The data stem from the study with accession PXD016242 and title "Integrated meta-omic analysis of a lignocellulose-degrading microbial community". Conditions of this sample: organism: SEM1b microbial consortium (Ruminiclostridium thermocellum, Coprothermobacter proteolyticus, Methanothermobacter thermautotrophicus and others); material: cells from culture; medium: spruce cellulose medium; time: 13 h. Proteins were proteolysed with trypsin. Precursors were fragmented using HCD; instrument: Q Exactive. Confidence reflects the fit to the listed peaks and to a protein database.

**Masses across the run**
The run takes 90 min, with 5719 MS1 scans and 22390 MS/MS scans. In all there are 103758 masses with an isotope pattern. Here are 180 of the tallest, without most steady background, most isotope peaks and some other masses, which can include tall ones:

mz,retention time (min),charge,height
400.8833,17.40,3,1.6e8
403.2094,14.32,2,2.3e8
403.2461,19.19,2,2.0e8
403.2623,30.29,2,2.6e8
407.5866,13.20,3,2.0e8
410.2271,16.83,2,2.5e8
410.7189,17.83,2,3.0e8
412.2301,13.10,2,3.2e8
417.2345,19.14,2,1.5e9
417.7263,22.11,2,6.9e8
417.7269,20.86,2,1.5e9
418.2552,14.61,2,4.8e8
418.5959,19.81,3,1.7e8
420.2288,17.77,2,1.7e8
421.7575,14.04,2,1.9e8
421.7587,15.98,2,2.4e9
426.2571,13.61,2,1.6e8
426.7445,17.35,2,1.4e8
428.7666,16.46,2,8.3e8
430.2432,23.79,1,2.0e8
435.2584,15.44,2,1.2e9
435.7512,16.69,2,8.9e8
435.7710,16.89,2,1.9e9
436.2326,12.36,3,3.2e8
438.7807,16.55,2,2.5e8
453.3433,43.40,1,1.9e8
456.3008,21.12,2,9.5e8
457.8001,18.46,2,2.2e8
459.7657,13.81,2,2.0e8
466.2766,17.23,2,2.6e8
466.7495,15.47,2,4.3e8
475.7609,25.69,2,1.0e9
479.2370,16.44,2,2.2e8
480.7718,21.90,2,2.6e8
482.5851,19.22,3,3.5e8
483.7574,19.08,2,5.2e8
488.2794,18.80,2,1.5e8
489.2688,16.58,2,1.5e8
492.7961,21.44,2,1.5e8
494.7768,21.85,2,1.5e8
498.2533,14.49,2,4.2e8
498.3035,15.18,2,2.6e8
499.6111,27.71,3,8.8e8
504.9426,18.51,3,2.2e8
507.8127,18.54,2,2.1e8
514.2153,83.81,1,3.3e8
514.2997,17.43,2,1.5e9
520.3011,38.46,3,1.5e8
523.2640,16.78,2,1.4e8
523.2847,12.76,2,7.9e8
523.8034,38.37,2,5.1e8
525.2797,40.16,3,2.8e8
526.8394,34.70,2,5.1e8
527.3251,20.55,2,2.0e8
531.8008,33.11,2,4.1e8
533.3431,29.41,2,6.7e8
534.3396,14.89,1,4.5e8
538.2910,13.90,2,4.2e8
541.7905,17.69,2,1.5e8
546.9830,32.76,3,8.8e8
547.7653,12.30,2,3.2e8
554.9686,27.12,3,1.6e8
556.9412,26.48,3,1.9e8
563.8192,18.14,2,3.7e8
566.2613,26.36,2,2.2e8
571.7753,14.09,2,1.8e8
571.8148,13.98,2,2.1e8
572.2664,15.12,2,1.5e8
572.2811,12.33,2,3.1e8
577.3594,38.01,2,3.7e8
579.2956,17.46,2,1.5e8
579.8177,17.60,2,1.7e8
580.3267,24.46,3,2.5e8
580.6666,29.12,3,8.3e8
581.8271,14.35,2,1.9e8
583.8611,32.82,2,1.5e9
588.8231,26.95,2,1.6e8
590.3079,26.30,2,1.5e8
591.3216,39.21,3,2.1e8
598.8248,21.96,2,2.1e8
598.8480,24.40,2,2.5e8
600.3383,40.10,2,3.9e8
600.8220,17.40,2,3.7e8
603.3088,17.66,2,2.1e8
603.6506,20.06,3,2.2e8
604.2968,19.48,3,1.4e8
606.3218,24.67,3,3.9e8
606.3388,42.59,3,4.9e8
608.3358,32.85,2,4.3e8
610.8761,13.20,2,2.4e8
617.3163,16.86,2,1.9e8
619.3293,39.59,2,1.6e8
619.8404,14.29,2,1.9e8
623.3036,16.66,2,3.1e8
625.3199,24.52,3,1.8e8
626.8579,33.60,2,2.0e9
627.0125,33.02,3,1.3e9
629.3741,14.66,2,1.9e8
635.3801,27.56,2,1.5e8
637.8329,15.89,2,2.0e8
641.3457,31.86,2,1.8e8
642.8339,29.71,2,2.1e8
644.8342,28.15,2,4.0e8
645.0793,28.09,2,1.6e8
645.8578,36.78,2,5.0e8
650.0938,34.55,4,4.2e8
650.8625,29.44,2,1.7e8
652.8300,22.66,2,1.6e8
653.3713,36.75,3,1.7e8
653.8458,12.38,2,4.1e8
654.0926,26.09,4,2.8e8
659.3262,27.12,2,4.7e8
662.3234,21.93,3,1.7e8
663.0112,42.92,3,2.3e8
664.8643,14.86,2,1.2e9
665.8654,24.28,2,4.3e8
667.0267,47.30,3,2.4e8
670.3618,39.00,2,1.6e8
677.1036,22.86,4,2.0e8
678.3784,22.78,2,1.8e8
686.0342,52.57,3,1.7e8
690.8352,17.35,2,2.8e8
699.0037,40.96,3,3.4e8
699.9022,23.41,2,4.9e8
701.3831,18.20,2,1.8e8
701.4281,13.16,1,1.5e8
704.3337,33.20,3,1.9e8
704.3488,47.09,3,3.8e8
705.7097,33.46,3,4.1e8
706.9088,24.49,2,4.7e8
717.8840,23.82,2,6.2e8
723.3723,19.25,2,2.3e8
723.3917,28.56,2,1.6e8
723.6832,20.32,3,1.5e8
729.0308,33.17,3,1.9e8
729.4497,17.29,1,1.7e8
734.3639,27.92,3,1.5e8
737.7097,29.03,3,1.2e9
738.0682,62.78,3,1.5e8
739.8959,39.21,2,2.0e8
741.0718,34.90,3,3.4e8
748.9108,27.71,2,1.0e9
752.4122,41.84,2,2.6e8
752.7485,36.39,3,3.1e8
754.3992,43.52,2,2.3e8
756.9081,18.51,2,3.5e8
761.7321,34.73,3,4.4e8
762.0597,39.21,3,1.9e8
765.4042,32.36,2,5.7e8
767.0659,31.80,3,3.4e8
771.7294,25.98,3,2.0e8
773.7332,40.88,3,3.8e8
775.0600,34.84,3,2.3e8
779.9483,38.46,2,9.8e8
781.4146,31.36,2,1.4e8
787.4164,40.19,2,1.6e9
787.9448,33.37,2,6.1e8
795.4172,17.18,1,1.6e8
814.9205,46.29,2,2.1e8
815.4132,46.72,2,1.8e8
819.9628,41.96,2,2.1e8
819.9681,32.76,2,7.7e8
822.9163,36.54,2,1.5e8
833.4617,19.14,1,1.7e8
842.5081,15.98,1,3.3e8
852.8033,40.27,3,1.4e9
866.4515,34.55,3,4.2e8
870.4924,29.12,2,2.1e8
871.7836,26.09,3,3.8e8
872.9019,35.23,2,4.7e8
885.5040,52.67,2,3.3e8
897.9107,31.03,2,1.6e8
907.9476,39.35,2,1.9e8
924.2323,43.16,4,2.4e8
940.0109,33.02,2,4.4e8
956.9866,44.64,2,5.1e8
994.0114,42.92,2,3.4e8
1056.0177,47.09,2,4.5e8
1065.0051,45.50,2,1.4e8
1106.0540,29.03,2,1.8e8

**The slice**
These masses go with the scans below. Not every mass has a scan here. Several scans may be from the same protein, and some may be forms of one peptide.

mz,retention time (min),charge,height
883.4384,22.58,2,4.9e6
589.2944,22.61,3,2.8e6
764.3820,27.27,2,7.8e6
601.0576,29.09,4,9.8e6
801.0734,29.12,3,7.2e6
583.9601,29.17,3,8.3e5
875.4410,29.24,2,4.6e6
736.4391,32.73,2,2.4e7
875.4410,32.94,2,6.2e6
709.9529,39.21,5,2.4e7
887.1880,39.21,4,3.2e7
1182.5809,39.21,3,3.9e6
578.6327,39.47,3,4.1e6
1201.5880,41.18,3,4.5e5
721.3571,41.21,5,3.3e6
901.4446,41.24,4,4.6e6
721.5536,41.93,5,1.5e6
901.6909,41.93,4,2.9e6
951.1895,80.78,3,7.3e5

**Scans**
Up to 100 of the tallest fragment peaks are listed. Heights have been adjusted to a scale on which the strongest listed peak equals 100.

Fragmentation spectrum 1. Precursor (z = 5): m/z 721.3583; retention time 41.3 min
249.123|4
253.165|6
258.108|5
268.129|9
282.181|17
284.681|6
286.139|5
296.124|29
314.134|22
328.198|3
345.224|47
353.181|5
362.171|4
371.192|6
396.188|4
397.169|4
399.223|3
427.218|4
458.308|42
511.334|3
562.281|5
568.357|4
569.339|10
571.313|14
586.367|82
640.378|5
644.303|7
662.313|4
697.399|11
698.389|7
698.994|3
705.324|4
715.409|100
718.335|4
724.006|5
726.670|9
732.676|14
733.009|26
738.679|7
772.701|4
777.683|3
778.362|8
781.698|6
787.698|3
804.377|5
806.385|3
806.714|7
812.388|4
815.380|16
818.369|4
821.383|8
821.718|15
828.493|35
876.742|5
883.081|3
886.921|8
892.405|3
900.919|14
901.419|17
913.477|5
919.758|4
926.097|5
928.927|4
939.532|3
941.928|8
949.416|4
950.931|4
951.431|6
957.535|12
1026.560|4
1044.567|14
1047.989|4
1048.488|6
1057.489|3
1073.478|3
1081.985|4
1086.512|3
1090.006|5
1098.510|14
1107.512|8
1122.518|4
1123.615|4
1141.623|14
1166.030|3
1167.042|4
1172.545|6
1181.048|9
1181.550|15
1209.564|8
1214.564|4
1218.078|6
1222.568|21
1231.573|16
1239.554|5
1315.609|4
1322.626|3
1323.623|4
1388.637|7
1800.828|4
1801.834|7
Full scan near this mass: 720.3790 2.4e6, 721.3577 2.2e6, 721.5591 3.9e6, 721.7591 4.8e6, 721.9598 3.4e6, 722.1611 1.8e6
ID: LSVFDPNKEYEFHGHPGGTTFTPSEIEQILRG (90%)
Ion assignments: 715.409 -> y6; 586.367 -> y5; 345.224 -> y3; 458.308 -> y4; 828.493 -> y7; 296.124 -> internal-PSE-H2O; 314.134 -> internal-PSE; 1222.568 -> b22-H2O²⁺; 282.181 -> b3-H2O; 901.419 -> b15²⁺ M+1; 1231.573 -> b22²⁺; 1181.550 -> b21²⁺ M+1; 821.718 -> b22³⁺ M+1; 1044.567 -> y9; 1098.510 -> b20-H2O²⁺; 1141.623 -> y10; 571.313 -> y10²⁺; 900.919 -> b15²⁺; 957.535 -> y8; 697.399 -> y6-H2O; 569.339 -> y5-NH3; 1181.048 -> b21²⁺; 268.129 -> internal-TPS-H2O; 1107.512 -> b20²⁺; 821.383 -> b22³⁺; 698.389 -> y6-NH3; 738.679 -> b20³⁺; 1801.834 -> b15 M+1; 1048.488 -> b19-H2O²⁺ M+1; 371.192 -> internal-IEQ; 1172.545 -> b21-NH3²⁺; 258.108 -> internal-EQ; 562.281 -> b5; 286.139 -> internal-TPS; 353.181 -> internal-IEQ-H2O; 1800.828 -> b15; 362.171 -> internal-VFD; 1047.989 -> b19-H2O²⁺; 1123.615 -> y10-H2O; 249.123 -> internal-TF; 427.218 -> internal-PSEI; 1323.623 -> b24²⁺; 1026.560 -> y9-H2O; 787.698 -> b21³⁺; 1322.626 -> b11; 892.405 -> b15-NH3²⁺; 511.334 -> internal-QILR; 939.532 -> y8-H2O; 328.198 -> y3-NH3

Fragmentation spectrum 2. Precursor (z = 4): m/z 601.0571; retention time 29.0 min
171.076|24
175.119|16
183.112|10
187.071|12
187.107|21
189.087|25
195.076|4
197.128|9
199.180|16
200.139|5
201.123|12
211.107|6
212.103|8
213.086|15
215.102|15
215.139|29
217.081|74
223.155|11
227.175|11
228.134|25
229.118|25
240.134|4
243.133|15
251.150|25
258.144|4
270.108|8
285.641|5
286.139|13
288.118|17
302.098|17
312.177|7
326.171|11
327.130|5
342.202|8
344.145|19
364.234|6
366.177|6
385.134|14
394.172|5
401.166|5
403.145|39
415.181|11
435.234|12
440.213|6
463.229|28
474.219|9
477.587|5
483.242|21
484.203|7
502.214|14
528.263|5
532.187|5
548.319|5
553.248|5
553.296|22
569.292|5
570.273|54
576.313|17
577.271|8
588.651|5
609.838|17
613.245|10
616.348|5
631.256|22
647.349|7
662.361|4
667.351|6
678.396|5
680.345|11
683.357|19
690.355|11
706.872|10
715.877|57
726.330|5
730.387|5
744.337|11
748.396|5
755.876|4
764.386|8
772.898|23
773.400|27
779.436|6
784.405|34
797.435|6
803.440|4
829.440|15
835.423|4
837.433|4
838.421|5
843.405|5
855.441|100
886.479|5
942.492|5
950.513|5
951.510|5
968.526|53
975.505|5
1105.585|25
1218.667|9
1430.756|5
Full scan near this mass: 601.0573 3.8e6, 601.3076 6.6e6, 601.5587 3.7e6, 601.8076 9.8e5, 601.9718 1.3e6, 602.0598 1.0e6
ID: TDADVEILNPDLHIATISGNHR (99%)
Ion assignments: 855.441 -> y8; 217.081 -> b2; 715.877 -> y13²⁺; 570.273 -> y5; 968.526 -> y9; 403.145 -> b4; 784.405 -> y7; 215.139 -> internal-TI; 463.229 -> internal-PDLH; 773.400 -> y14²⁺ M+1; 1105.585 -> y10; 228.134 -> internal-LN; 251.150 -> internal-LH; 189.087 -> a2; 229.118 -> internal-VE; 772.898 -> y14²⁺; 553.296 -> y10²⁺; 631.256 -> b6; 187.107 -> internal-DV-CO; 483.242 -> y4; 683.357 -> y6; 344.145 -> internal-DVE; 609.838 -> y11²⁺; 288.118 -> b3; 576.313 -> internal-PDLHI; 302.098 -> internal-DAD; 199.180 -> internal-IL-CO; 175.119 -> y1; 829.440 -> y15²⁺; 213.086 -> internal-PD; 243.133 -> internal-EI; 215.102 -> internal-DV; 502.214 -> b5; 385.134 -> b4-H2O; 286.139 -> internal-ADV; 201.123 -> internal-IS; 187.071 -> internal-DA; 223.155 -> internal-LH-CO; 744.337 -> b7; 415.181 -> internal-ADVE; 227.175 -> internal-IL; 326.171 -> internal-PDL; 183.112 -> internal-IS-H2O; 613.245 -> b6-H2O; 706.872 -> y13-H2O²⁺; 474.219 -> a5; 197.128 -> internal-TI-H2O; 1218.667 -> y11; 342.202 -> internal-VEI; 764.386 -> y14-NH3²⁺; 212.103 -> internal-NP; 270.108 -> b3-H2O; 647.349 -> internal-PDLHIA; 312.177 -> y2; 484.203 -> b5-H2O; 366.177 -> internal-DLH; 211.107 -> internal-VE-H2O; 667.351 -> y12²⁺; 364.234 -> internal-LHI; 440.213 -> internal-LNPD; 477.587 -> y13³⁺; 285.641 -> y5²⁺; 838.421 -> y8-NH3; 327.130 -> internal-NPD; 200.139 -> internal-LN-CO; 401.166 -> internal-DADV; 726.330 -> b7-H2O; 1430.756 -> y13; 553.248 -> y5-NH3; 258.144 -> internal-ISG; 837.433 -> y8-H2O; 240.134 -> internal-ISG-H2O

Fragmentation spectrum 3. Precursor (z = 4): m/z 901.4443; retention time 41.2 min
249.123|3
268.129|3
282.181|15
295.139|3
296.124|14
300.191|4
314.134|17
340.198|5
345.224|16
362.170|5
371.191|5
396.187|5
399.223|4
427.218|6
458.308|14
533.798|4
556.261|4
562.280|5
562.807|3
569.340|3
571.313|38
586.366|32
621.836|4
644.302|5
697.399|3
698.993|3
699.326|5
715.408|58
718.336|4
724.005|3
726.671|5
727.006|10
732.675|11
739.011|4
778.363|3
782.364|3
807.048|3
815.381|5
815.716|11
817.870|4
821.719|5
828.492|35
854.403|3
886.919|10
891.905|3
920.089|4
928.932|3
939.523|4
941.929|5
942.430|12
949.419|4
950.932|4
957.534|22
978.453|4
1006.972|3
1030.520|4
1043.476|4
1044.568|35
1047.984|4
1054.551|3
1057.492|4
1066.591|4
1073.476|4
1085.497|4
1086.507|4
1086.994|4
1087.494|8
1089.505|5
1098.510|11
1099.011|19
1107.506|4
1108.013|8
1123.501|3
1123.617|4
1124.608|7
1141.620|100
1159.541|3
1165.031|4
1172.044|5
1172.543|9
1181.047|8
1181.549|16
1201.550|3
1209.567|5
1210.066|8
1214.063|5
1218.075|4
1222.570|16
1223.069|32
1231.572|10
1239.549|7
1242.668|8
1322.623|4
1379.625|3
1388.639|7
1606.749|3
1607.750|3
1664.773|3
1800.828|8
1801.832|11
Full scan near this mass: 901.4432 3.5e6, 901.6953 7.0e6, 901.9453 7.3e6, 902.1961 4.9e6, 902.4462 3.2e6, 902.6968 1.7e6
The same neutral mass as scan 1, at another charge and at about the same time. Recurring here: scan 1's y4, y5, y6, y7, y8, y9, y10 and y10²⁺.
ID: LSVFDPNKEYEFHGHPGGTTFTPSEIEQILRG (99%)
Ion assignments: 1141.620 -> y10; 715.408 -> y6; 571.313 -> y10²⁺; 828.492 -> y7; 1044.568 -> y9; 1223.069 -> b22-NH3²⁺; 586.366 -> y5; 957.534 -> y8; 1099.011 -> b20-H2O²⁺ M+1; 314.134 -> internal-PSE; 1222.570 -> b22-H2O²⁺; 345.224 -> y3; 1181.549 -> b21²⁺ M+1; 282.181 -> b3-H2O; 458.308 -> y4; 296.124 -> internal-PSE-H2O; 1801.832 -> b15 M+1; 1098.510 -> b20-H2O²⁺; 1231.572 -> b22²⁺; 1172.543 -> b21-NH3²⁺; 1800.828 -> b15; 1242.668 -> y11; 1108.013 -> b20²⁺ M+1; 1181.047 -> b21²⁺; 427.218 -> internal-PSEI; 340.198 -> internal-PNK; 362.170 -> internal-VFD; 371.191 -> internal-IEQ; 1172.044 -> b21-H2O²⁺; 556.261 -> internal-PSEIE; 939.523 -> y8-H2O; 1107.506 -> b20²⁺; 1047.984 -> b19-H2O²⁺; 1123.617 -> y10-H2O; 1322.623 -> b11; 300.191 -> b3; 621.836 -> y11²⁺; 1030.520 -> b9; 697.399 -> y6-H2O; 1607.750 -> b13 M+1; 569.340 -> y5-NH3; 249.123 -> internal-TF; 891.905 -> b15-H2O²⁺; 1606.749 -> b13; 1379.625 -> b25-NH3²⁺

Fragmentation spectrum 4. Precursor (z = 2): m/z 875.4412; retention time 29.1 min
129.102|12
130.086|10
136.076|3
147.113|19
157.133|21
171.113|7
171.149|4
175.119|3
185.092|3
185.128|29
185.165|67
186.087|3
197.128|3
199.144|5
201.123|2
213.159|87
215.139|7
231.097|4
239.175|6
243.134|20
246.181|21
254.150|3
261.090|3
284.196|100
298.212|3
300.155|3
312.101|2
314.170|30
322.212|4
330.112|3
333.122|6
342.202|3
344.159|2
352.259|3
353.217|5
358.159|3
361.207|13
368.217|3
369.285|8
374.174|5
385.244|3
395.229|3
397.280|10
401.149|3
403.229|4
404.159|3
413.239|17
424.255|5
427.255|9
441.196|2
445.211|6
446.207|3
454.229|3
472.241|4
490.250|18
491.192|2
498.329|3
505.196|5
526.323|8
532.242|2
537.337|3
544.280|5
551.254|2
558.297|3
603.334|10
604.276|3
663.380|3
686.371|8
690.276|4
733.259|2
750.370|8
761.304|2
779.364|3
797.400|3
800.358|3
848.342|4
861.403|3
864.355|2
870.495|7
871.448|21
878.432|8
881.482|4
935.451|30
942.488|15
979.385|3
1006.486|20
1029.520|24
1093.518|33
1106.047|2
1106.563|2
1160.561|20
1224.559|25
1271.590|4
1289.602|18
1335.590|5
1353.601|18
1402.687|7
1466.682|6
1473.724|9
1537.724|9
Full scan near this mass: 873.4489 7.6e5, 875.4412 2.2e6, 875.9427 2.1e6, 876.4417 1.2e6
ID: IVALEMSAGQM(+15.99)IEDVK (99%)
Ion assignments: 284.196 -> b3; 213.159 -> b2; 185.165 -> a2; 1093.518 -> y10; 314.170 -> internal-ALE; 935.451 -> y8; 185.128 -> internal-AL; 1224.559 -> y11; 1029.520 -> y10-CH4SO; 871.448 -> y8-CH4SO; 157.133 -> internal-AL-CO; 246.181 -> y2; 1160.561 -> y11-CH4SO; 243.134 -> internal-LE; 1006.486 -> y9; 147.113 -> y1; 1353.601 -> y12; 490.250 -> y4; 1289.602 -> y12-CH4SO; 413.239 -> internal-VALE; 942.488 -> y9-CH4SO; 361.207 -> y3; 129.102 -> y1-H2O; 130.086 -> y1-NH3; 603.334 -> y5; 397.280 -> b4; 1537.724 -> y14; 1473.724 -> y14-CH4SO; 369.285 -> a4; 878.432 -> y7; 686.371 -> y6-CH4SO; 526.323 -> b5; 750.370 -> y6; 171.113 -> internal-VA; 215.139 -> internal-LE-CO; 1402.687 -> y13-CH4SO; 445.211 -> internal-ALEM; 333.122 -> internal-GQM(+15.99); 1466.682 -> y13; 505.196 -> internal-M(+15.99)IED; 1335.590 -> y12-H2O; 374.174 -> internal-LEM; 472.241 -> y4-H2O; 261.090 -> internal-EM; 186.087 -> internal-GQ; 861.403 -> y7-NH3; 498.329 -> a5; 604.276 -> y11-NH3²⁺; 358.159 -> internal-IED; 446.207 -> internal-GQM(+15.99)I; 404.159 -> internal-AGQM(+15.99); 344.159 -> internal-SAGQ

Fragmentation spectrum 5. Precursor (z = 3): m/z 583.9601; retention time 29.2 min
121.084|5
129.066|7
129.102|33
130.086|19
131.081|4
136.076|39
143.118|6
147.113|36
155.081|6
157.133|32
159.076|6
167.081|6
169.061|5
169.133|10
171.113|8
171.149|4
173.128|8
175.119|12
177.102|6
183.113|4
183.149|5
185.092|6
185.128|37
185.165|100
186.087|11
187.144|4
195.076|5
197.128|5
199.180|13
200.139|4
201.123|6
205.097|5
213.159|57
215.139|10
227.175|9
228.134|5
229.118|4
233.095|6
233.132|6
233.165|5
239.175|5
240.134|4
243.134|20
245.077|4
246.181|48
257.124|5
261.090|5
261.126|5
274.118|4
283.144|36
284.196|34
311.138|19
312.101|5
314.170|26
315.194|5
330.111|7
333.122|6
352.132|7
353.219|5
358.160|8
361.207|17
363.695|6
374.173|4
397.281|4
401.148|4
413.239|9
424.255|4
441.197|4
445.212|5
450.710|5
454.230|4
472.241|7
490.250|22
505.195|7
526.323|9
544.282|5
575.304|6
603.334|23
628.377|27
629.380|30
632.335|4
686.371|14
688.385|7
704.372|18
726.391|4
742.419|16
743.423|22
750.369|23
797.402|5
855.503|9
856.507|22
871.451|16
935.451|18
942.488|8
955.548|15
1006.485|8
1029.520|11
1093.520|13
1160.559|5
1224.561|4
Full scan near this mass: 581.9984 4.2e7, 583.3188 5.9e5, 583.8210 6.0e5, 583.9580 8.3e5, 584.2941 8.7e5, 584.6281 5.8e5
Same neutral mass as scan 4, in a different charge state and at about the same time. Recurring here: scan 4's y3, y4, y5, y6, y8, y9, y10 and y11.
ID: IVALEMSAGQM(+15.99)IEDVK (90%)
Ion assignments: 185.165 -> a2; 213.159 -> b2; 246.181 -> y2; 147.113 -> y1; 284.196 -> b3; 129.102 -> y1-H2O; 314.170 -> internal-ALE; 603.334 -> y5; 750.369 -> y6; 490.250 -> y4; 130.086 -> y1-NH3; 935.451 -> y8; 361.207 -> y3; 871.451 -> y8-CH4SO; 686.371 -> y6-CH4SO; 1093.520 -> y10; 1029.520 -> y10-CH4SO; 526.323 -> b5; 413.239 -> internal-VALE; 1006.485 -> y9; 942.488 -> y9-CH4SO; 358.160 -> internal-IED; 505.195 -> internal-M(+15.99)IED; 472.241 -> y4-H2O; 333.122 -> internal-GQM(+15.99); 1160.559 -> y11-CH4SO; 257.124 -> internal-AGQ; 445.212 -> internal-ALEM; 1224.561 -> y11; 374.173 -> internal-LEM; 726.391 -> b7-H2O; 397.281 -> b4

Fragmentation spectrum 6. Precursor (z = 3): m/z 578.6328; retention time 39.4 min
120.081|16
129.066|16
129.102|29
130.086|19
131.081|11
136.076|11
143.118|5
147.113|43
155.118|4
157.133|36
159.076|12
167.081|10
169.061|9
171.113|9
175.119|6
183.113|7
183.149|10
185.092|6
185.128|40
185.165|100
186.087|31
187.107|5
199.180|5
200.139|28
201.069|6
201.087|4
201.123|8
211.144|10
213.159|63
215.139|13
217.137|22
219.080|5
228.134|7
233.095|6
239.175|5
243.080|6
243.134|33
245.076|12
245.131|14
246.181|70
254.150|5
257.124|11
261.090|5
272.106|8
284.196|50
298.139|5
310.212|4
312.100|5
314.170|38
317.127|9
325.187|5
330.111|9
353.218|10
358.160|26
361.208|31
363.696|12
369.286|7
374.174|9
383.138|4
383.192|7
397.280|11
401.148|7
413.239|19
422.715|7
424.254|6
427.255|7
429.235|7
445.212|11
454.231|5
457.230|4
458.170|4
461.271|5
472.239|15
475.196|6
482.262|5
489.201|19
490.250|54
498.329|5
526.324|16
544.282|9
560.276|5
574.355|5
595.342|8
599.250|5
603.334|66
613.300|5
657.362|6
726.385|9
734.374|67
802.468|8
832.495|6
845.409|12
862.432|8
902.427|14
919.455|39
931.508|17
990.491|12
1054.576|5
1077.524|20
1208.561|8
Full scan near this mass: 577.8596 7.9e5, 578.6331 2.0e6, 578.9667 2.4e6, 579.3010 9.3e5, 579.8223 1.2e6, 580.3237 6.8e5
Compared with scan 5, this peptide measures about 15.98 Da lighter. The peaks in common include that scan's b3, b4, b5, y1, y2, y3, y4 and y5. Moved by the same mass: that scan's y6 to 734.374, y8 to 919.455, y9 to 990.491, y10 to 1077.524, y11 to 1208.561.
ID: IVALEMSAGQMIEDVK (99%)
Ion assignments: 185.165 -> a2; 246.181 -> y2; 734.374 -> y6; 603.334 -> y5; 213.159 -> b2; 490.250 -> y4; 284.196 -> b3; 147.113 -> y1; 185.128 -> internal-AL; 919.455 -> y8; 314.170 -> internal-ALE; 157.133 -> internal-AL-CO; 243.134 -> internal-LE; 361.208 -> y3; 186.087 -> internal-GQ; 129.102 -> y1-H2O; 358.160 -> internal-IED; 217.137 -> internal-MI-CO; 1077.524 -> y10; 130.086 -> y1-NH3; 489.201 -> internal-MIED; 413.239 -> internal-VALE; 526.324 -> b5; 129.066 -> internal-AG; 472.239 -> y4-H2O; 245.131 -> internal-MI; 902.427 -> y8-NH3; 215.139 -> internal-LE-CO; 845.409 -> y7-NH3; 245.076 -> internal-ED; 990.491 -> y9; 159.076 -> internal-SA; 397.280 -> b4; 445.212 -> internal-ALEM; 131.081 -> internal-SA-CO; 257.124 -> internal-AGQ; 171.113 -> internal-VA; 726.385 -> b7-H2O; 317.127 -> internal-GQM; 374.174 -> internal-LEM; 862.432 -> y7; 1208.561 -> y11; 369.286 -> a4; 422.715 -> y7-H2O²⁺; 657.362 -> b6; 233.095 -> internal-EM-CO; 201.069 -> internal-MS-H2O; 243.080 -> internal-EM-H2O; 261.090 -> internal-EM; 219.080 -> internal-MS; 498.329 -> a5; 143.118 -> internal-VA-CO; 457.230 -> internal-IEDV

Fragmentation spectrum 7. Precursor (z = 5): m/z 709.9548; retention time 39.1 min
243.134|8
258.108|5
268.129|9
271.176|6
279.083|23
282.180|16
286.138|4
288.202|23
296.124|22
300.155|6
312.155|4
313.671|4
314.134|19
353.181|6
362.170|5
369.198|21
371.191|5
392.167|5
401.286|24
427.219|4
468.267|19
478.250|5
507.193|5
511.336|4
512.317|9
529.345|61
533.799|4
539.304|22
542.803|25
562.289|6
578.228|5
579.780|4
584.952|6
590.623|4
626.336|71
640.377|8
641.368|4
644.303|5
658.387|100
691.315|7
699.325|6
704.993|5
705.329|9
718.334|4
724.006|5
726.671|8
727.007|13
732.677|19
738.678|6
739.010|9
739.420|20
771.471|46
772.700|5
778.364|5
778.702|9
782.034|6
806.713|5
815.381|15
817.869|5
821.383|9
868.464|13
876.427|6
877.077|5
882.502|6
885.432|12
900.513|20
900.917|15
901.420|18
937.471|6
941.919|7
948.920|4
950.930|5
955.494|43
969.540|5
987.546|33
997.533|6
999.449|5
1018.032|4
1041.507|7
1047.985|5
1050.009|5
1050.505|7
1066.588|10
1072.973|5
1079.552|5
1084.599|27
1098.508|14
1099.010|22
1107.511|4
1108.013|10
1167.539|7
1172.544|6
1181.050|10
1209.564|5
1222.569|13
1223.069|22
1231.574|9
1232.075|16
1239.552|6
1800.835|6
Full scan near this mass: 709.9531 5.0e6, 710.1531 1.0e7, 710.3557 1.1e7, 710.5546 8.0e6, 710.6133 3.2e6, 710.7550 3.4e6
Compared with scan 3, the neutral mass is about 57.01 Da lighter. The peaks in common include that scan's b15, b20²⁺, b21²⁺ and b22²⁺. Shifted by that mass: scan 3's y4 to 401.286 (y3 here), y5 to 529.345 (y4 here), y6 to 658.387 (y5 here), y7 to 771.471 (y6 here), y8 to 900.513 (y7 here).
ID: LSVFDPNKEYEFHGHPGGTTFTPSEIEQILR (90%)
Ion assignments: 658.387 -> y5; 529.345 -> y4; 771.471 -> y6; 987.546 -> y8; 1084.599 -> y9; 542.803 -> y9²⁺; 401.286 -> y3; 288.202 -> y2; 296.124 -> internal-PSE-H2O; 1223.069 -> b22-NH3²⁺; 1099.010 -> b20-NH3²⁺; 900.513 -> y7; 314.134 -> internal-PSE; 901.420 -> b15²⁺ M+1; 1232.075 -> b22²⁺ M+1; 282.180 -> b3-H2O; 900.917 -> b15²⁺; 1098.508 -> b20-H2O²⁺; 1222.569 -> b22-H2O²⁺; 1108.013 -> b20²⁺ M+1; 1181.050 -> b21²⁺; 1066.588 -> y9-H2O; 1231.574 -> b22²⁺; 739.010 -> b20³⁺ M+1; 512.317 -> y4-NH3; 705.329 -> b19³⁺ M+1; 268.129 -> internal-TPS-H2O; 821.383 -> b22³⁺; 640.377 -> y5-H2O; 243.134 -> internal-EI; 1172.544 -> b21-NH3²⁺; 271.176 -> y2-NH3; 882.502 -> y7-H2O; 562.289 -> b5; 1800.835 -> b15; 738.678 -> b20³⁺; 353.181 -> internal-IEQ-H2O; 362.170 -> internal-VFD; 258.108 -> internal-EQ; 371.191 -> internal-IEQ; 969.540 -> y8-H2O; 704.993 -> b19³⁺; 1047.985 -> b19-H2O²⁺; 533.799 -> y9-H2O²⁺; 1107.511 -> b20²⁺; 286.138 -> internal-TPS; 427.219 -> internal-PSEI; 511.336 -> y4-H2O

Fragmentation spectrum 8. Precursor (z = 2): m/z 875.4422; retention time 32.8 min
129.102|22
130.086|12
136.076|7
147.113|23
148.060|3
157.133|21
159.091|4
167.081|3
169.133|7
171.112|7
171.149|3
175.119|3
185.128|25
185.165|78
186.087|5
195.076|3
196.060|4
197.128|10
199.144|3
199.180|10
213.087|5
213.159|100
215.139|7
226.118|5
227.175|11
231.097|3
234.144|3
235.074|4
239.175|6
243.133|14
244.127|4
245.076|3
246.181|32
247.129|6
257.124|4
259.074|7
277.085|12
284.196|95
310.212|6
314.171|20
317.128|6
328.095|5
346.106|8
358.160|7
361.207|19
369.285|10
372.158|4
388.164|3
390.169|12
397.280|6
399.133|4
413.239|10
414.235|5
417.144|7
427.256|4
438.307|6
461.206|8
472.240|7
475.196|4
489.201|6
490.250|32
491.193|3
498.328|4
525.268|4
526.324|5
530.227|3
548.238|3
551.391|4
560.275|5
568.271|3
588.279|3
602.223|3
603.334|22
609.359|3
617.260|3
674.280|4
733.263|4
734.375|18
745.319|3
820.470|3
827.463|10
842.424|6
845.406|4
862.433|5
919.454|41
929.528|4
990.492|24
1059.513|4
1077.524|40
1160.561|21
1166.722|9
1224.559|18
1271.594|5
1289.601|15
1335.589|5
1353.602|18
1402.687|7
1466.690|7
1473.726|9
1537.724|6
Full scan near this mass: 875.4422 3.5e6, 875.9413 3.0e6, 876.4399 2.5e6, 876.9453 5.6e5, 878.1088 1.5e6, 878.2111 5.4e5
Same precursor as scan 4, but 4 min later. A modification may sit on another residue here, which would move the fragments between the two sites. Recurring here: that scan's y2, y3, y4, y5, y11, y12, y13 and y14.
ID: IVALEM(+15.99)SAGQMIEDVK (99%)
Ion assignments: 213.159 -> b2; 284.196 -> b3; 185.165 -> a2; 919.454 -> y8; 1077.524 -> y10; 246.181 -> y2; 490.250 -> y4; 185.128 -> internal-AL; 990.492 -> y9; 147.113 -> y1; 129.102 -> y1-H2O; 603.334 -> y5; 157.133 -> internal-AL-CO; 1160.561 -> y11-CH4SO; 314.171 -> internal-ALE; 361.207 -> y3; 734.375 -> y6; 1353.602 -> y12; 1224.559 -> y11; 1289.601 -> y12-CH4SO; 243.133 -> internal-LE; 277.085 -> internal-EM(+15.99); 130.086 -> y1-NH3; 390.169 -> internal-LEM(+15.99); 413.239 -> internal-VALE; 369.285 -> a4; 1473.726 -> y14-CH4SO; 461.206 -> internal-ALEM(+15.99); 259.074 -> internal-EM(+15.99)-H2O; 358.160 -> internal-IED; 1402.687 -> y13-CH4SO; 171.112 -> internal-VA; 215.139 -> internal-LE-CO; 1466.690 -> y13; 472.240 -> y4-H2O; 1537.724 -> y14; 397.280 -> b4; 489.201 -> internal-MIED; 317.128 -> internal-GQM; 186.087 -> internal-GQ; 1335.589 -> y12-H2O; 862.433 -> y7; 526.324 -> b5; 235.074 -> internal-M(+15.99)S; 257.124 -> internal-AGQ; 845.406 -> y7-NH3; 1059.513 -> y10-H2O; 372.158 -> internal-LEM(+15.99)-H2O; 498.328 -> a5; 388.164 -> internal-AGQM; 245.076 -> internal-ED; 609.359 -> b6-CH4SO

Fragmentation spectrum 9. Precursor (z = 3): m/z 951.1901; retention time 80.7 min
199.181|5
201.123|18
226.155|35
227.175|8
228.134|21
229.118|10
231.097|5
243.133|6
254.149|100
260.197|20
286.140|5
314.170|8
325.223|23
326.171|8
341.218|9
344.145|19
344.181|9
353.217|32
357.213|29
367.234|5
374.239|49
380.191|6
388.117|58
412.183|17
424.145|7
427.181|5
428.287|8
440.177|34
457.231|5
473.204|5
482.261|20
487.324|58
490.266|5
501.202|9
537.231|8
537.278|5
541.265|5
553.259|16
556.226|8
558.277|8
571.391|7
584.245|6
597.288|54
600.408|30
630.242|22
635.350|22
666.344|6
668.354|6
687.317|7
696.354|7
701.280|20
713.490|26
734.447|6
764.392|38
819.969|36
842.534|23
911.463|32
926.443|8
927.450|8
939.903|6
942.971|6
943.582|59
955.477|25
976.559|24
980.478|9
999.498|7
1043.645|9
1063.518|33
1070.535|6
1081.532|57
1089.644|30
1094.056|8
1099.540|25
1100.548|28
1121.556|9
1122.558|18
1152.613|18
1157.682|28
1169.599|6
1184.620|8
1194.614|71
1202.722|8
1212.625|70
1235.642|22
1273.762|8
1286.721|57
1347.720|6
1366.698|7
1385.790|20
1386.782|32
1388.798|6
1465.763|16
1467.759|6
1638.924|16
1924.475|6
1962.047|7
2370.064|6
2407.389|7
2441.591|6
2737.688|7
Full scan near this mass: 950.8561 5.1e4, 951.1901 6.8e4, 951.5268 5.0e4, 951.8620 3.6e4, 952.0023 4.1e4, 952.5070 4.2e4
ID: IDGVLHEFSTIPGVVEDVTEIILNIK picked at isotope +1 (99%)
Ion assignments: 254.149 -> internal-PGV; 1194.614 -> b11-H2O; 1212.625 -> b11; 943.582 -> y8; 487.324 -> y4; 1286.721 -> y11; 1081.532 -> b10-H2O; 597.288 -> internal-PGVVED; 374.239 -> y3; 764.392 -> b7; 819.969 -> y15²⁺; 353.217 -> internal-PGVV; 1386.782 -> y12 M+1; 911.463 -> b8; 600.408 -> y5; 357.213 -> y3-NH3; 1157.682 -> y10; 1100.548 -> b10 M+1; 713.490 -> y6; 1099.540 -> b10; 842.534 -> y7; 635.350 -> b6; 228.134 -> internal-LN; 260.197 -> y2; 482.261 -> internal-PGVVE; 1385.790 -> y12; 344.145 -> internal-VED; 201.123 -> a2; 1465.763 -> b14; 1638.924 -> y15; 229.118 -> b2; 344.181 -> internal-TEI; 980.478 -> b9-H2O; 341.218 -> internal-ILN; 227.175 -> internal-II; 326.171 -> internal-TEI-H2O; 1366.698 -> b13; 243.133 -> internal-EI; 380.191 -> internal-LHE; 199.181 -> internal-II-CO; 541.265 -> b10-H2O²⁺; 286.140 -> b3; 231.097 -> internal-TE; 367.234 -> internal-IPGV

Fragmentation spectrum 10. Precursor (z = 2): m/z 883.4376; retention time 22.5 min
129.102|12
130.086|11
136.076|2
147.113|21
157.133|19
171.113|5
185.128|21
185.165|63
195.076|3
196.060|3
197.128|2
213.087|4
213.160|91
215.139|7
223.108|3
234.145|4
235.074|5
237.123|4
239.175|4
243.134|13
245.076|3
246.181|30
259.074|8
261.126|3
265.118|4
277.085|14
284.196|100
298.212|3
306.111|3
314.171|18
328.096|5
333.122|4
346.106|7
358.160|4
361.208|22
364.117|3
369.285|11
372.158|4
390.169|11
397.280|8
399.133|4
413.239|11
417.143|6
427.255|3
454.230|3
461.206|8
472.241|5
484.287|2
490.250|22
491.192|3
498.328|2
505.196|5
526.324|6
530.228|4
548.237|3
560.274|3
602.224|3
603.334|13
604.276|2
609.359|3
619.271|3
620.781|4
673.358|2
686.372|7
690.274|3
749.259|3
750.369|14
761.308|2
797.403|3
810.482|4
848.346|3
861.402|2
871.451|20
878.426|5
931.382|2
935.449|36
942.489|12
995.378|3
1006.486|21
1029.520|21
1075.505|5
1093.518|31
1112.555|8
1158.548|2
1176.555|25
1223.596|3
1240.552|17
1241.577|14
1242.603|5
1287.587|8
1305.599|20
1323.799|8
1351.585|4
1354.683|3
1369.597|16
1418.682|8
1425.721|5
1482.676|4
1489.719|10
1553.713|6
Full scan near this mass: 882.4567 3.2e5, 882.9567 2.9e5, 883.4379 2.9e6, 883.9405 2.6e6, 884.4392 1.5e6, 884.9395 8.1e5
Against scan 8, the neutral mass is about 15.99 Da heavier. The peaks in common include that scan's b3, b4, b5, y1, y2, y3, y4 and y5. Shifted by that mass: scan 8's y6 to 750.369, y7 to 878.426, y8 to 935.449, y9 to 1006.486, y10 to 1093.518.
ID: IVALEM(+15.99)SAGQM(+15.99)IEDVK (99%)
Ion assignments: 284.196 -> b3; 213.160 -> b2; 185.165 -> a2; 935.449 -> y8; 1093.518 -> y10; 246.181 -> y2; 1176.555 -> y11-CH4SO; 361.208 -> y3; 490.250 -> y4; 147.113 -> y1; 1006.486 -> y9; 185.128 -> internal-AL; 1029.520 -> y10-CH4SO; 871.451 -> y8-CH4SO; 1305.599 -> y12-CH4SO; 157.133 -> internal-AL-CO; 314.171 -> internal-ALE; 1240.552 -> y11; 1369.597 -> y12; 277.085 -> internal-EM(+15.99); 750.369 -> y6; 243.134 -> internal-LE; 603.334 -> y5; 942.489 -> y9-CH4SO; 129.102 -> y1-H2O; 369.285 -> a4; 413.239 -> internal-VALE; 390.169 -> internal-LEM(+15.99); 130.086 -> y1-NH3; 1489.719 -> y14-CH4SO; 259.074 -> internal-EM(+15.99)-H2O; 397.280 -> b4; 1418.682 -> y13-CH4SO; 461.206 -> internal-ALEM(+15.99); 686.372 -> y6-CH4SO; 346.106 -> internal-EM(+15.99)S-H2O; 215.139 -> internal-LE-CO; 526.324 -> b5; 1553.713 -> y14; 235.074 -> internal-M(+15.99)S; 505.196 -> internal-M(+15.99)IED; 878.426 -> y7; 171.113 -> internal-VA; 472.241 -> y4-H2O; 1075.505 -> y10-H2O; 372.158 -> internal-LEM(+15.99)-H2O; 1482.676 -> y13; 1351.585 -> y12-H2O; 620.781 -> y11²⁺; 358.160 -> internal-IED; 333.122 -> internal-GQM(+15.99); 261.126 -> internal-M(+15.99)I; 306.111 -> internal-M(+15.99)SA; 245.076 -> internal-ED; 364.117 -> internal-EM(+15.99)S; 609.359 -> b6-CH4SO; 498.328 -> a5; 673.358 -> b6; 861.402 -> y7-NH3

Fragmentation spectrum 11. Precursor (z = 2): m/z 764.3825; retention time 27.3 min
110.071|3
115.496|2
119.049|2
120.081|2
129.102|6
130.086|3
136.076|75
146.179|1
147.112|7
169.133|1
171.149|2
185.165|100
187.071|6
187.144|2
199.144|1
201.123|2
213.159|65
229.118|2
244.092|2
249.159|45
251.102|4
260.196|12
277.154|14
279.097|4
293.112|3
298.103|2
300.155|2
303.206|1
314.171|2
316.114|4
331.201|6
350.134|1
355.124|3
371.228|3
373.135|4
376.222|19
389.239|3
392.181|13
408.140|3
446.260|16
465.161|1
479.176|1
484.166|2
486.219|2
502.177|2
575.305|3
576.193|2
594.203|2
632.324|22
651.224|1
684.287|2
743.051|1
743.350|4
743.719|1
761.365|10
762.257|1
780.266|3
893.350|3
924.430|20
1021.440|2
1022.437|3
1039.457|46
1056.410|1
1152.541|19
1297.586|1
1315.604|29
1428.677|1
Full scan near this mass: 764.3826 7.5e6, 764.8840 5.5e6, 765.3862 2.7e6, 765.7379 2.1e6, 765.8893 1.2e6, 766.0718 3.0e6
ID: not identified

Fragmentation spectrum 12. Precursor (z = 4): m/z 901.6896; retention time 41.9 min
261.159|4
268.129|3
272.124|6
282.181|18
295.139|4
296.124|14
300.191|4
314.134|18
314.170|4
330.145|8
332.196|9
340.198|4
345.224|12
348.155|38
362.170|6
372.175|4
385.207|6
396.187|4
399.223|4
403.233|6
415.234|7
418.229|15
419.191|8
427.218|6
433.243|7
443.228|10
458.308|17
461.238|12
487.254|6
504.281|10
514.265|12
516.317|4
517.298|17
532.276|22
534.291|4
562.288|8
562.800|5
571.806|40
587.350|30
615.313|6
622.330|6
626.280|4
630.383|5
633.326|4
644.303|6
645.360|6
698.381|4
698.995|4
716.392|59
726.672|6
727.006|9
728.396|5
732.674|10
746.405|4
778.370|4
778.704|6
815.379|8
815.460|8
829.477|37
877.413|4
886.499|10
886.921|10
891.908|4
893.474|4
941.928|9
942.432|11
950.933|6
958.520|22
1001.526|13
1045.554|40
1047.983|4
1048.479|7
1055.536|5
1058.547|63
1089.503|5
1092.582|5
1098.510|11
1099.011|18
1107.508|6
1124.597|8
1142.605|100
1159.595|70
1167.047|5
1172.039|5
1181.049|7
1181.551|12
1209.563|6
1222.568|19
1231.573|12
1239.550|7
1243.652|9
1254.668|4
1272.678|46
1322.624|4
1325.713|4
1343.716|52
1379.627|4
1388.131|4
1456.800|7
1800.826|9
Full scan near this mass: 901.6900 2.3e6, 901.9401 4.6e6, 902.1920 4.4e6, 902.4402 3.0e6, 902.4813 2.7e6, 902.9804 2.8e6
Against scan 1, this peptide measures about 0.97 Da heavier. Shared peaks include that scan's b5, b11, b15, b20²⁺, b21²⁺, b22²⁺, y3 and y4. Shifted by that mass: scan 1's y5 to 587.350, y6 to 716.392, y7 to 829.477, y8 to 958.520, y9 to 1045.554.
ID: LSVFDPNKEYEFHGHPGGTTFTPSEIEQ(+0.98)ILRG (90%)
Ion assignments: 1142.605 -> y10; 716.392 -> y6; 1045.554 -> y9; 571.806 -> y10²⁺; 829.477 -> y7; 587.350 -> y5; 958.520 -> y8; 1222.568 -> b22-H2O²⁺; 1099.011 -> b20-NH3²⁺; 282.181 -> b3-H2O; 314.134 -> internal-PSE; 458.308 -> y4; 296.124 -> internal-PSE-H2O; 345.224 -> y3; 1181.551 -> b21²⁺ M+1; 1231.573 -> b22²⁺; 1098.510 -> b20-H2O²⁺; 1243.652 -> y11; 1800.826 -> b15; 562.288 -> b5; 1124.597 -> y10-H2O; 1181.049 -> b21²⁺; 1048.479 -> b19-NH3²⁺; 427.218 -> internal-PSEI; 362.170 -> internal-VFD; 622.330 -> y11²⁺; 1107.508 -> b20²⁺; 1172.039 -> b21-H2O²⁺; 562.800 -> y10-H2O²⁺; 340.198 -> internal-PNK; 1047.983 -> b19-H2O²⁺; 1322.624 -> b11; 300.191 -> b3; 891.908 -> b15-H2O²⁺; 698.381 -> y6-H2O; 372.175 -> internal-EIE; 534.291 -> a5; 1388.131 -> b25²⁺; 1379.627 -> b25-NH3²⁺

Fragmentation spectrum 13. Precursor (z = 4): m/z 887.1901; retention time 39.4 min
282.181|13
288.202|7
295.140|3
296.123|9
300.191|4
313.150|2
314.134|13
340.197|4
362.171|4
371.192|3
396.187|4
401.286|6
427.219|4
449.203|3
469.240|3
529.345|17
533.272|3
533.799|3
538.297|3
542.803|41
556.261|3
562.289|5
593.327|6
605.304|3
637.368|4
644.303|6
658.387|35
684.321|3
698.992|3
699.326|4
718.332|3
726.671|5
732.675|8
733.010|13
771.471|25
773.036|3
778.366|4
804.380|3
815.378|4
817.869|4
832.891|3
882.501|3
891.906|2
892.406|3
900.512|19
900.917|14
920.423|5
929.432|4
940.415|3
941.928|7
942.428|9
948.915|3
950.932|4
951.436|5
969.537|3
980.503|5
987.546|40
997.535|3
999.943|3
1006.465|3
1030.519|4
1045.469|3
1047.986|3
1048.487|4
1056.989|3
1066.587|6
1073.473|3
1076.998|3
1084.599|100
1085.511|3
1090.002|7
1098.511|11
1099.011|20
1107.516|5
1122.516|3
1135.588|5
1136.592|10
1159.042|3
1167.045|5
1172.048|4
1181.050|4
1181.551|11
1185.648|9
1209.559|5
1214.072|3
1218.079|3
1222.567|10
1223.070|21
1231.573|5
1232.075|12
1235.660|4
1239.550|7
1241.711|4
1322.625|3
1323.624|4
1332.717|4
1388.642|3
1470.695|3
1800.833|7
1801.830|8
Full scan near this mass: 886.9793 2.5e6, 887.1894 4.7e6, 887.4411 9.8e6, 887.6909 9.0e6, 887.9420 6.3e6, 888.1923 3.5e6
Same neutral mass as scan 7, at another charge and at about the same time. Recurring here: scan 7's y3, y4, y5, y6, y7, y8, y9 and y9²⁺.
ID: LSVFDPNKEYEFHGHPGGTTFTPSEIEQILR (99%)
Ion assignments: 1084.599 -> y9; 542.803 -> y9²⁺; 987.546 -> y8; 658.387 -> y5; 771.471 -> y6; 1223.070 -> b22-NH3²⁺; 1099.011 -> b20-NH3²⁺; 900.512 -> y7; 529.345 -> y4; 900.917 -> b15²⁺; 282.181 -> b3-H2O; 314.134 -> internal-PSE; 1232.075 -> b22²⁺ M+1; 1098.511 -> b20-H2O²⁺; 1181.551 -> b21²⁺ M+1; 1222.567 -> b22-H2O²⁺; 1185.648 -> y10; 296.123 -> internal-PSE-H2O; 1801.830 -> b15 M+1; 288.202 -> y2; 1800.833 -> b15; 1066.587 -> y9-H2O; 593.327 -> y10²⁺; 401.286 -> y3; 1107.516 -> b20²⁺; 562.289 -> b5; 1231.573 -> b22²⁺; 340.197 -> internal-PNK; 1048.487 -> b19-NH3²⁺; 1181.050 -> b21²⁺; 1172.048 -> b21-H2O²⁺; 300.191 -> b3; 427.219 -> internal-PSEI; 362.171 -> internal-VFD; 1323.624 -> b24²⁺; 1332.717 -> y11; 1030.519 -> b9; 892.406 -> b15-NH3²⁺; 969.537 -> y8-H2O; 533.799 -> y9-H2O²⁺; 449.203 -> internal-SVFD; 684.321 -> internal-PSEIEQ; 556.261 -> internal-PSEIE; 1056.989 -> b19²⁺; 882.501 -> y7-H2O; 469.240 -> internal-PNKE; 1322.625 -> b11; 1006.465 -> b18²⁺; 371.192 -> internal-IEQ; 1047.986 -> b19-H2O²⁺; 313.150 -> internal-PGGT; 891.906 -> b15-H2O²⁺

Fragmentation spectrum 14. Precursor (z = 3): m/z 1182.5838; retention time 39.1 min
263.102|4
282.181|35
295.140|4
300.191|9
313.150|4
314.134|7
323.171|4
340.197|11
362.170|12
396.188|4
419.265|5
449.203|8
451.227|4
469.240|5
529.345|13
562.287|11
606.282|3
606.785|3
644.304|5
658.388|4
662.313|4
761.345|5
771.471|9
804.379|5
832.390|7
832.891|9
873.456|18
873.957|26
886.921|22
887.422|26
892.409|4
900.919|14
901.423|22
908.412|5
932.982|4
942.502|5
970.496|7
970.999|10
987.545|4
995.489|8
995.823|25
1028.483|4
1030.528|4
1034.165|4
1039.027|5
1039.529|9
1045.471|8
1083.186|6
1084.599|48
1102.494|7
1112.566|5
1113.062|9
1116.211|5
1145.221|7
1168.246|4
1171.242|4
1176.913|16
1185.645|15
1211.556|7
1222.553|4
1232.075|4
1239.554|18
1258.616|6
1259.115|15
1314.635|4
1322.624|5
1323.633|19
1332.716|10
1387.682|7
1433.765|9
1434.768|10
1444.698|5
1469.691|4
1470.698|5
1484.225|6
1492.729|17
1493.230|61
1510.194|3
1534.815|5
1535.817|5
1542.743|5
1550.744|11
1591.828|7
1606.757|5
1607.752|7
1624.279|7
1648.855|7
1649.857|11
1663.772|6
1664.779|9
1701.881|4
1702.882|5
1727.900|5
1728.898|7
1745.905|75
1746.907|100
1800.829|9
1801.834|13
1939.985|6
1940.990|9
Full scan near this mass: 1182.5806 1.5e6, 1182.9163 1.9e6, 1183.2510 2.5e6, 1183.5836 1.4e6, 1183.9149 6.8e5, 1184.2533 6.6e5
The same neutral mass as scan 13, at another charge and at about the same time. Recurring here: scan 13's b15²⁺, y4, y5, y6, y8, y9, y10 and y11.
ID: LSVFDPNKEYEFHGHPGGTTFTPSEIEQILR (99%)
Ion assignments: 1746.907 -> y16 M+1; 1745.905 -> y16; 1084.599 -> y9; 282.181 -> b3-H2O; 873.957 -> y16²⁺ M+1; 901.423 -> b15²⁺ M+1; 873.456 -> y16²⁺; 1492.729 -> y26²⁺; 1176.913 -> prec-NH3³⁺; 1185.645 -> y10; 1259.115 -> y22²⁺ M+1; 900.919 -> b15²⁺; 1801.834 -> b15 M+1; 529.345 -> y4; 362.170 -> internal-VFD; 1649.857 -> y15 M+1; 562.287 -> b5; 340.197 -> internal-PNK; 1434.768 -> y12 M+1; 1332.716 -> y11; 970.999 -> y18²⁺ M+1; 1433.765 -> y12; 1113.062 -> y20²⁺ M+1; 1940.990 -> y18 M+1; 300.191 -> b3; 771.471 -> y6; 832.891 -> b14²⁺ M+1; 1800.829 -> b15; 1039.529 -> y19²⁺ M+1; 1664.779 -> b14 M+1; 449.203 -> internal-SVFD; 1648.855 -> y15; 970.496 -> y18²⁺; 314.134 -> internal-PSE; 1728.898 -> y16-H2O M+1; 1607.752 -> b13 M+1; 832.390 -> b14²⁺; 1591.828 -> y14; 1484.225 -> y26-NH3²⁺; 1939.985 -> y18; 1663.772 -> b14; 1258.616 -> y22²⁺; 1470.698 -> b12 M+1; 469.240 -> internal-PNKE; 1535.817 -> y13 M+1; 761.345 -> internal-PNKEYE; 1322.624 -> b11; 1727.900 -> y16-H2O; 1606.757 -> b13; 1039.027 -> y19²⁺; 1534.815 -> y13; 1112.566 -> y20²⁺; 1469.691 -> b12; 1030.528 -> b9; 313.150 -> internal-PGGT; 263.102 -> internal-FD; 932.982 -> y17-H2O²⁺; 658.388 -> y5; 892.409 -> b15-NH3²⁺; 987.545 -> y8

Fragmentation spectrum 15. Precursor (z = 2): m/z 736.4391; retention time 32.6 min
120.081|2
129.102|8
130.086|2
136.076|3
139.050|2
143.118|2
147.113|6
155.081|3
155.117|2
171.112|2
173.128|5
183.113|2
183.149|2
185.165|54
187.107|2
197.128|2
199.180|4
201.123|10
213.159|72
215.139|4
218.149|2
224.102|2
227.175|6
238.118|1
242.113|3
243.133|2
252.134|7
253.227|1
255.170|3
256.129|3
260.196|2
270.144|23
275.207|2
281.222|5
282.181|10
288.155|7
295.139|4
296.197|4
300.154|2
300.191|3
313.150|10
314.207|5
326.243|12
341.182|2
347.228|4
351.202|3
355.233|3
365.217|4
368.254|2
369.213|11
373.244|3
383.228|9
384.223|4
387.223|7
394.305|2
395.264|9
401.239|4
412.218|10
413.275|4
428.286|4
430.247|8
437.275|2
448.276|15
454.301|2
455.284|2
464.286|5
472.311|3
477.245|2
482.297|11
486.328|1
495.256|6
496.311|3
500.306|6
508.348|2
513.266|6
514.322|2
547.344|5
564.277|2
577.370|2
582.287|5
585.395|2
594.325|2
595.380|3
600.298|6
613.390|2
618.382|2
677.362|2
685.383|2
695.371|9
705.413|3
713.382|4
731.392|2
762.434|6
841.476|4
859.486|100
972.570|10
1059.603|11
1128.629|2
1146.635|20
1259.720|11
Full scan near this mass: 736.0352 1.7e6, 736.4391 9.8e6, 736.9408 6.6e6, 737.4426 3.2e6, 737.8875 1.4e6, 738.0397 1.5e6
ID: unidentified

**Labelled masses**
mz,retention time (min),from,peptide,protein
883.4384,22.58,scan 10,IVALEM(+15.99)SAGQM(+15.99)IEDVK,Ketoisovalerate oxidoreductase subunit VorB (VOR) (2-oxoisovalerate oxidoreductase beta chain) (2-oxoisovalerate ferredoxinreductase subunit beta) (B5Y8N5)
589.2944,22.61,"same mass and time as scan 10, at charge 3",IVALEM(+15.99)SAGQM(+15.99)IEDVK,Ketoisovalerate oxidoreductase subunit VorB (VOR) (2-oxoisovalerate oxidoreductase beta chain) (2-oxoisovalerate ferredoxinreductase subunit beta) (B5Y8N5)
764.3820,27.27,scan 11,no label,-
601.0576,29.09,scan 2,TDADVEILNPDLHIATISGNHR,rpoA
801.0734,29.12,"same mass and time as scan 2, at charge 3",TDADVEILNPDLHIATISGNHR,rpoA
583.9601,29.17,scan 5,IVALEMSAGQM(+15.99)IEDVK,Ketoisovalerate oxidoreductase subunit VorB (VOR) (2-oxoisovalerate oxidoreductase beta chain) (2-oxoisovalerate ferredoxinreductase subunit beta) (B5Y8N5)
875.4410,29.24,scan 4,IVALEMSAGQM(+15.99)IEDVK,Ketoisovalerate oxidoreductase subunit VorB (VOR) (2-oxoisovalerate oxidoreductase beta chain) (2-oxoisovalerate ferredoxinreductase subunit beta) (B5Y8N5)
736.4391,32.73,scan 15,no label,-
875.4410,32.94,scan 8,IVALEM(+15.99)SAGQMIEDVK,Ketoisovalerate oxidoreductase subunit VorB (VOR) (2-oxoisovalerate oxidoreductase beta chain) (2-oxoisovalerate ferredoxinreductase subunit beta) (B5Y8N5)
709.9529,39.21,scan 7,LSVFDPNKEYEFHGHPGGTTFTPSEIEQILR,Ketoisovalerate oxidoreductase subunit VorB (VOR) (2-oxoisovalerate oxidoreductase beta chain) (2-oxoisovalerate ferredoxinreductase subunit beta) (B5Y8N5)
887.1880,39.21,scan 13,LSVFDPNKEYEFHGHPGGTTFTPSEIEQILR,Ketoisovalerate oxidoreductase subunit VorB (VOR) (2-oxoisovalerate oxidoreductase beta chain) (2-oxoisovalerate ferredoxinreductase subunit beta) (B5Y8N5)
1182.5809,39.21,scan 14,LSVFDPNKEYEFHGHPGGTTFTPSEIEQILR,Ketoisovalerate oxidoreductase subunit VorB (VOR) (2-oxoisovalerate oxidoreductase beta chain) (2-oxoisovalerate ferredoxinreductase subunit beta) (B5Y8N5)
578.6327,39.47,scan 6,IVALEMSAGQMIEDVK,Ketoisovalerate oxidoreductase subunit VorB (VOR) (2-oxoisovalerate oxidoreductase beta chain) (2-oxoisovalerate ferredoxinreductase subunit beta) (B5Y8N5)
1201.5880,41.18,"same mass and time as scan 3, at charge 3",LSVFDPNKEYEFHGHPGGTTFTPSEIEQILRG,Ketoisovalerate oxidoreductase subunit VorB (VOR) (2-oxoisovalerate oxidoreductase beta chain) (2-oxoisovalerate ferredoxinreductase subunit beta) (B5Y8N5)
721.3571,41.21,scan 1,LSVFDPNKEYEFHGHPGGTTFTPSEIEQILRG,Ketoisovalerate oxidoreductase subunit VorB (VOR) (2-oxoisovalerate oxidoreductase beta chain) (2-oxoisovalerate ferredoxinreductase subunit beta) (B5Y8N5)
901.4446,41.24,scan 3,LSVFDPNKEYEFHGHPGGTTFTPSEIEQILRG,Ketoisovalerate oxidoreductase subunit VorB (VOR) (2-oxoisovalerate oxidoreductase beta chain) (2-oxoisovalerate ferredoxinreductase subunit beta) (B5Y8N5)
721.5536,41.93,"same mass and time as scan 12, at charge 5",LSVFDPNKEYEFHGHPGGTTFTPSEIEQ(+0.98)ILRG,Ketoisovalerate oxidoreductase subunit VorB (VOR) (2-oxoisovalerate oxidoreductase beta chain) (2-oxoisovalerate ferredoxinreductase subunit beta) (B5Y8N5)
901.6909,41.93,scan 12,LSVFDPNKEYEFHGHPGGTTFTPSEIEQ(+0.98)ILRG,Ketoisovalerate oxidoreductase subunit VorB (VOR) (2-oxoisovalerate oxidoreductase beta chain) (2-oxoisovalerate ferredoxinreductase subunit beta) (B5Y8N5)
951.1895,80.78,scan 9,IDGVLHEFSTIPGVVEDVTEIILNIK picked at isotope +1,rpoA

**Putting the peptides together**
- Scans 1, 3, 4, 5, 6, 7, 8, 10, 12, 13 and 14: 3 peptides of Ketoisovalerate oxidoreductase subunit VorB (VOR) (2-oxoisovalerate oxidoreductase beta chain) (2-oxoisovalerate ferredoxinreductase subunit beta) (COPRO5265_0785, B5Y8N5, Coprothermobacter proteolyticus). These scans cover residues 304-351 of its 351 residues.
- Scans 2 and 9: 2 peptides of DNA-directed RNA polymerase subunit alpha (rpoA, L7VMW6, Thermoclostridium stercorarium). These scans cover residues 58-83 and 114-135 of its 316 residues.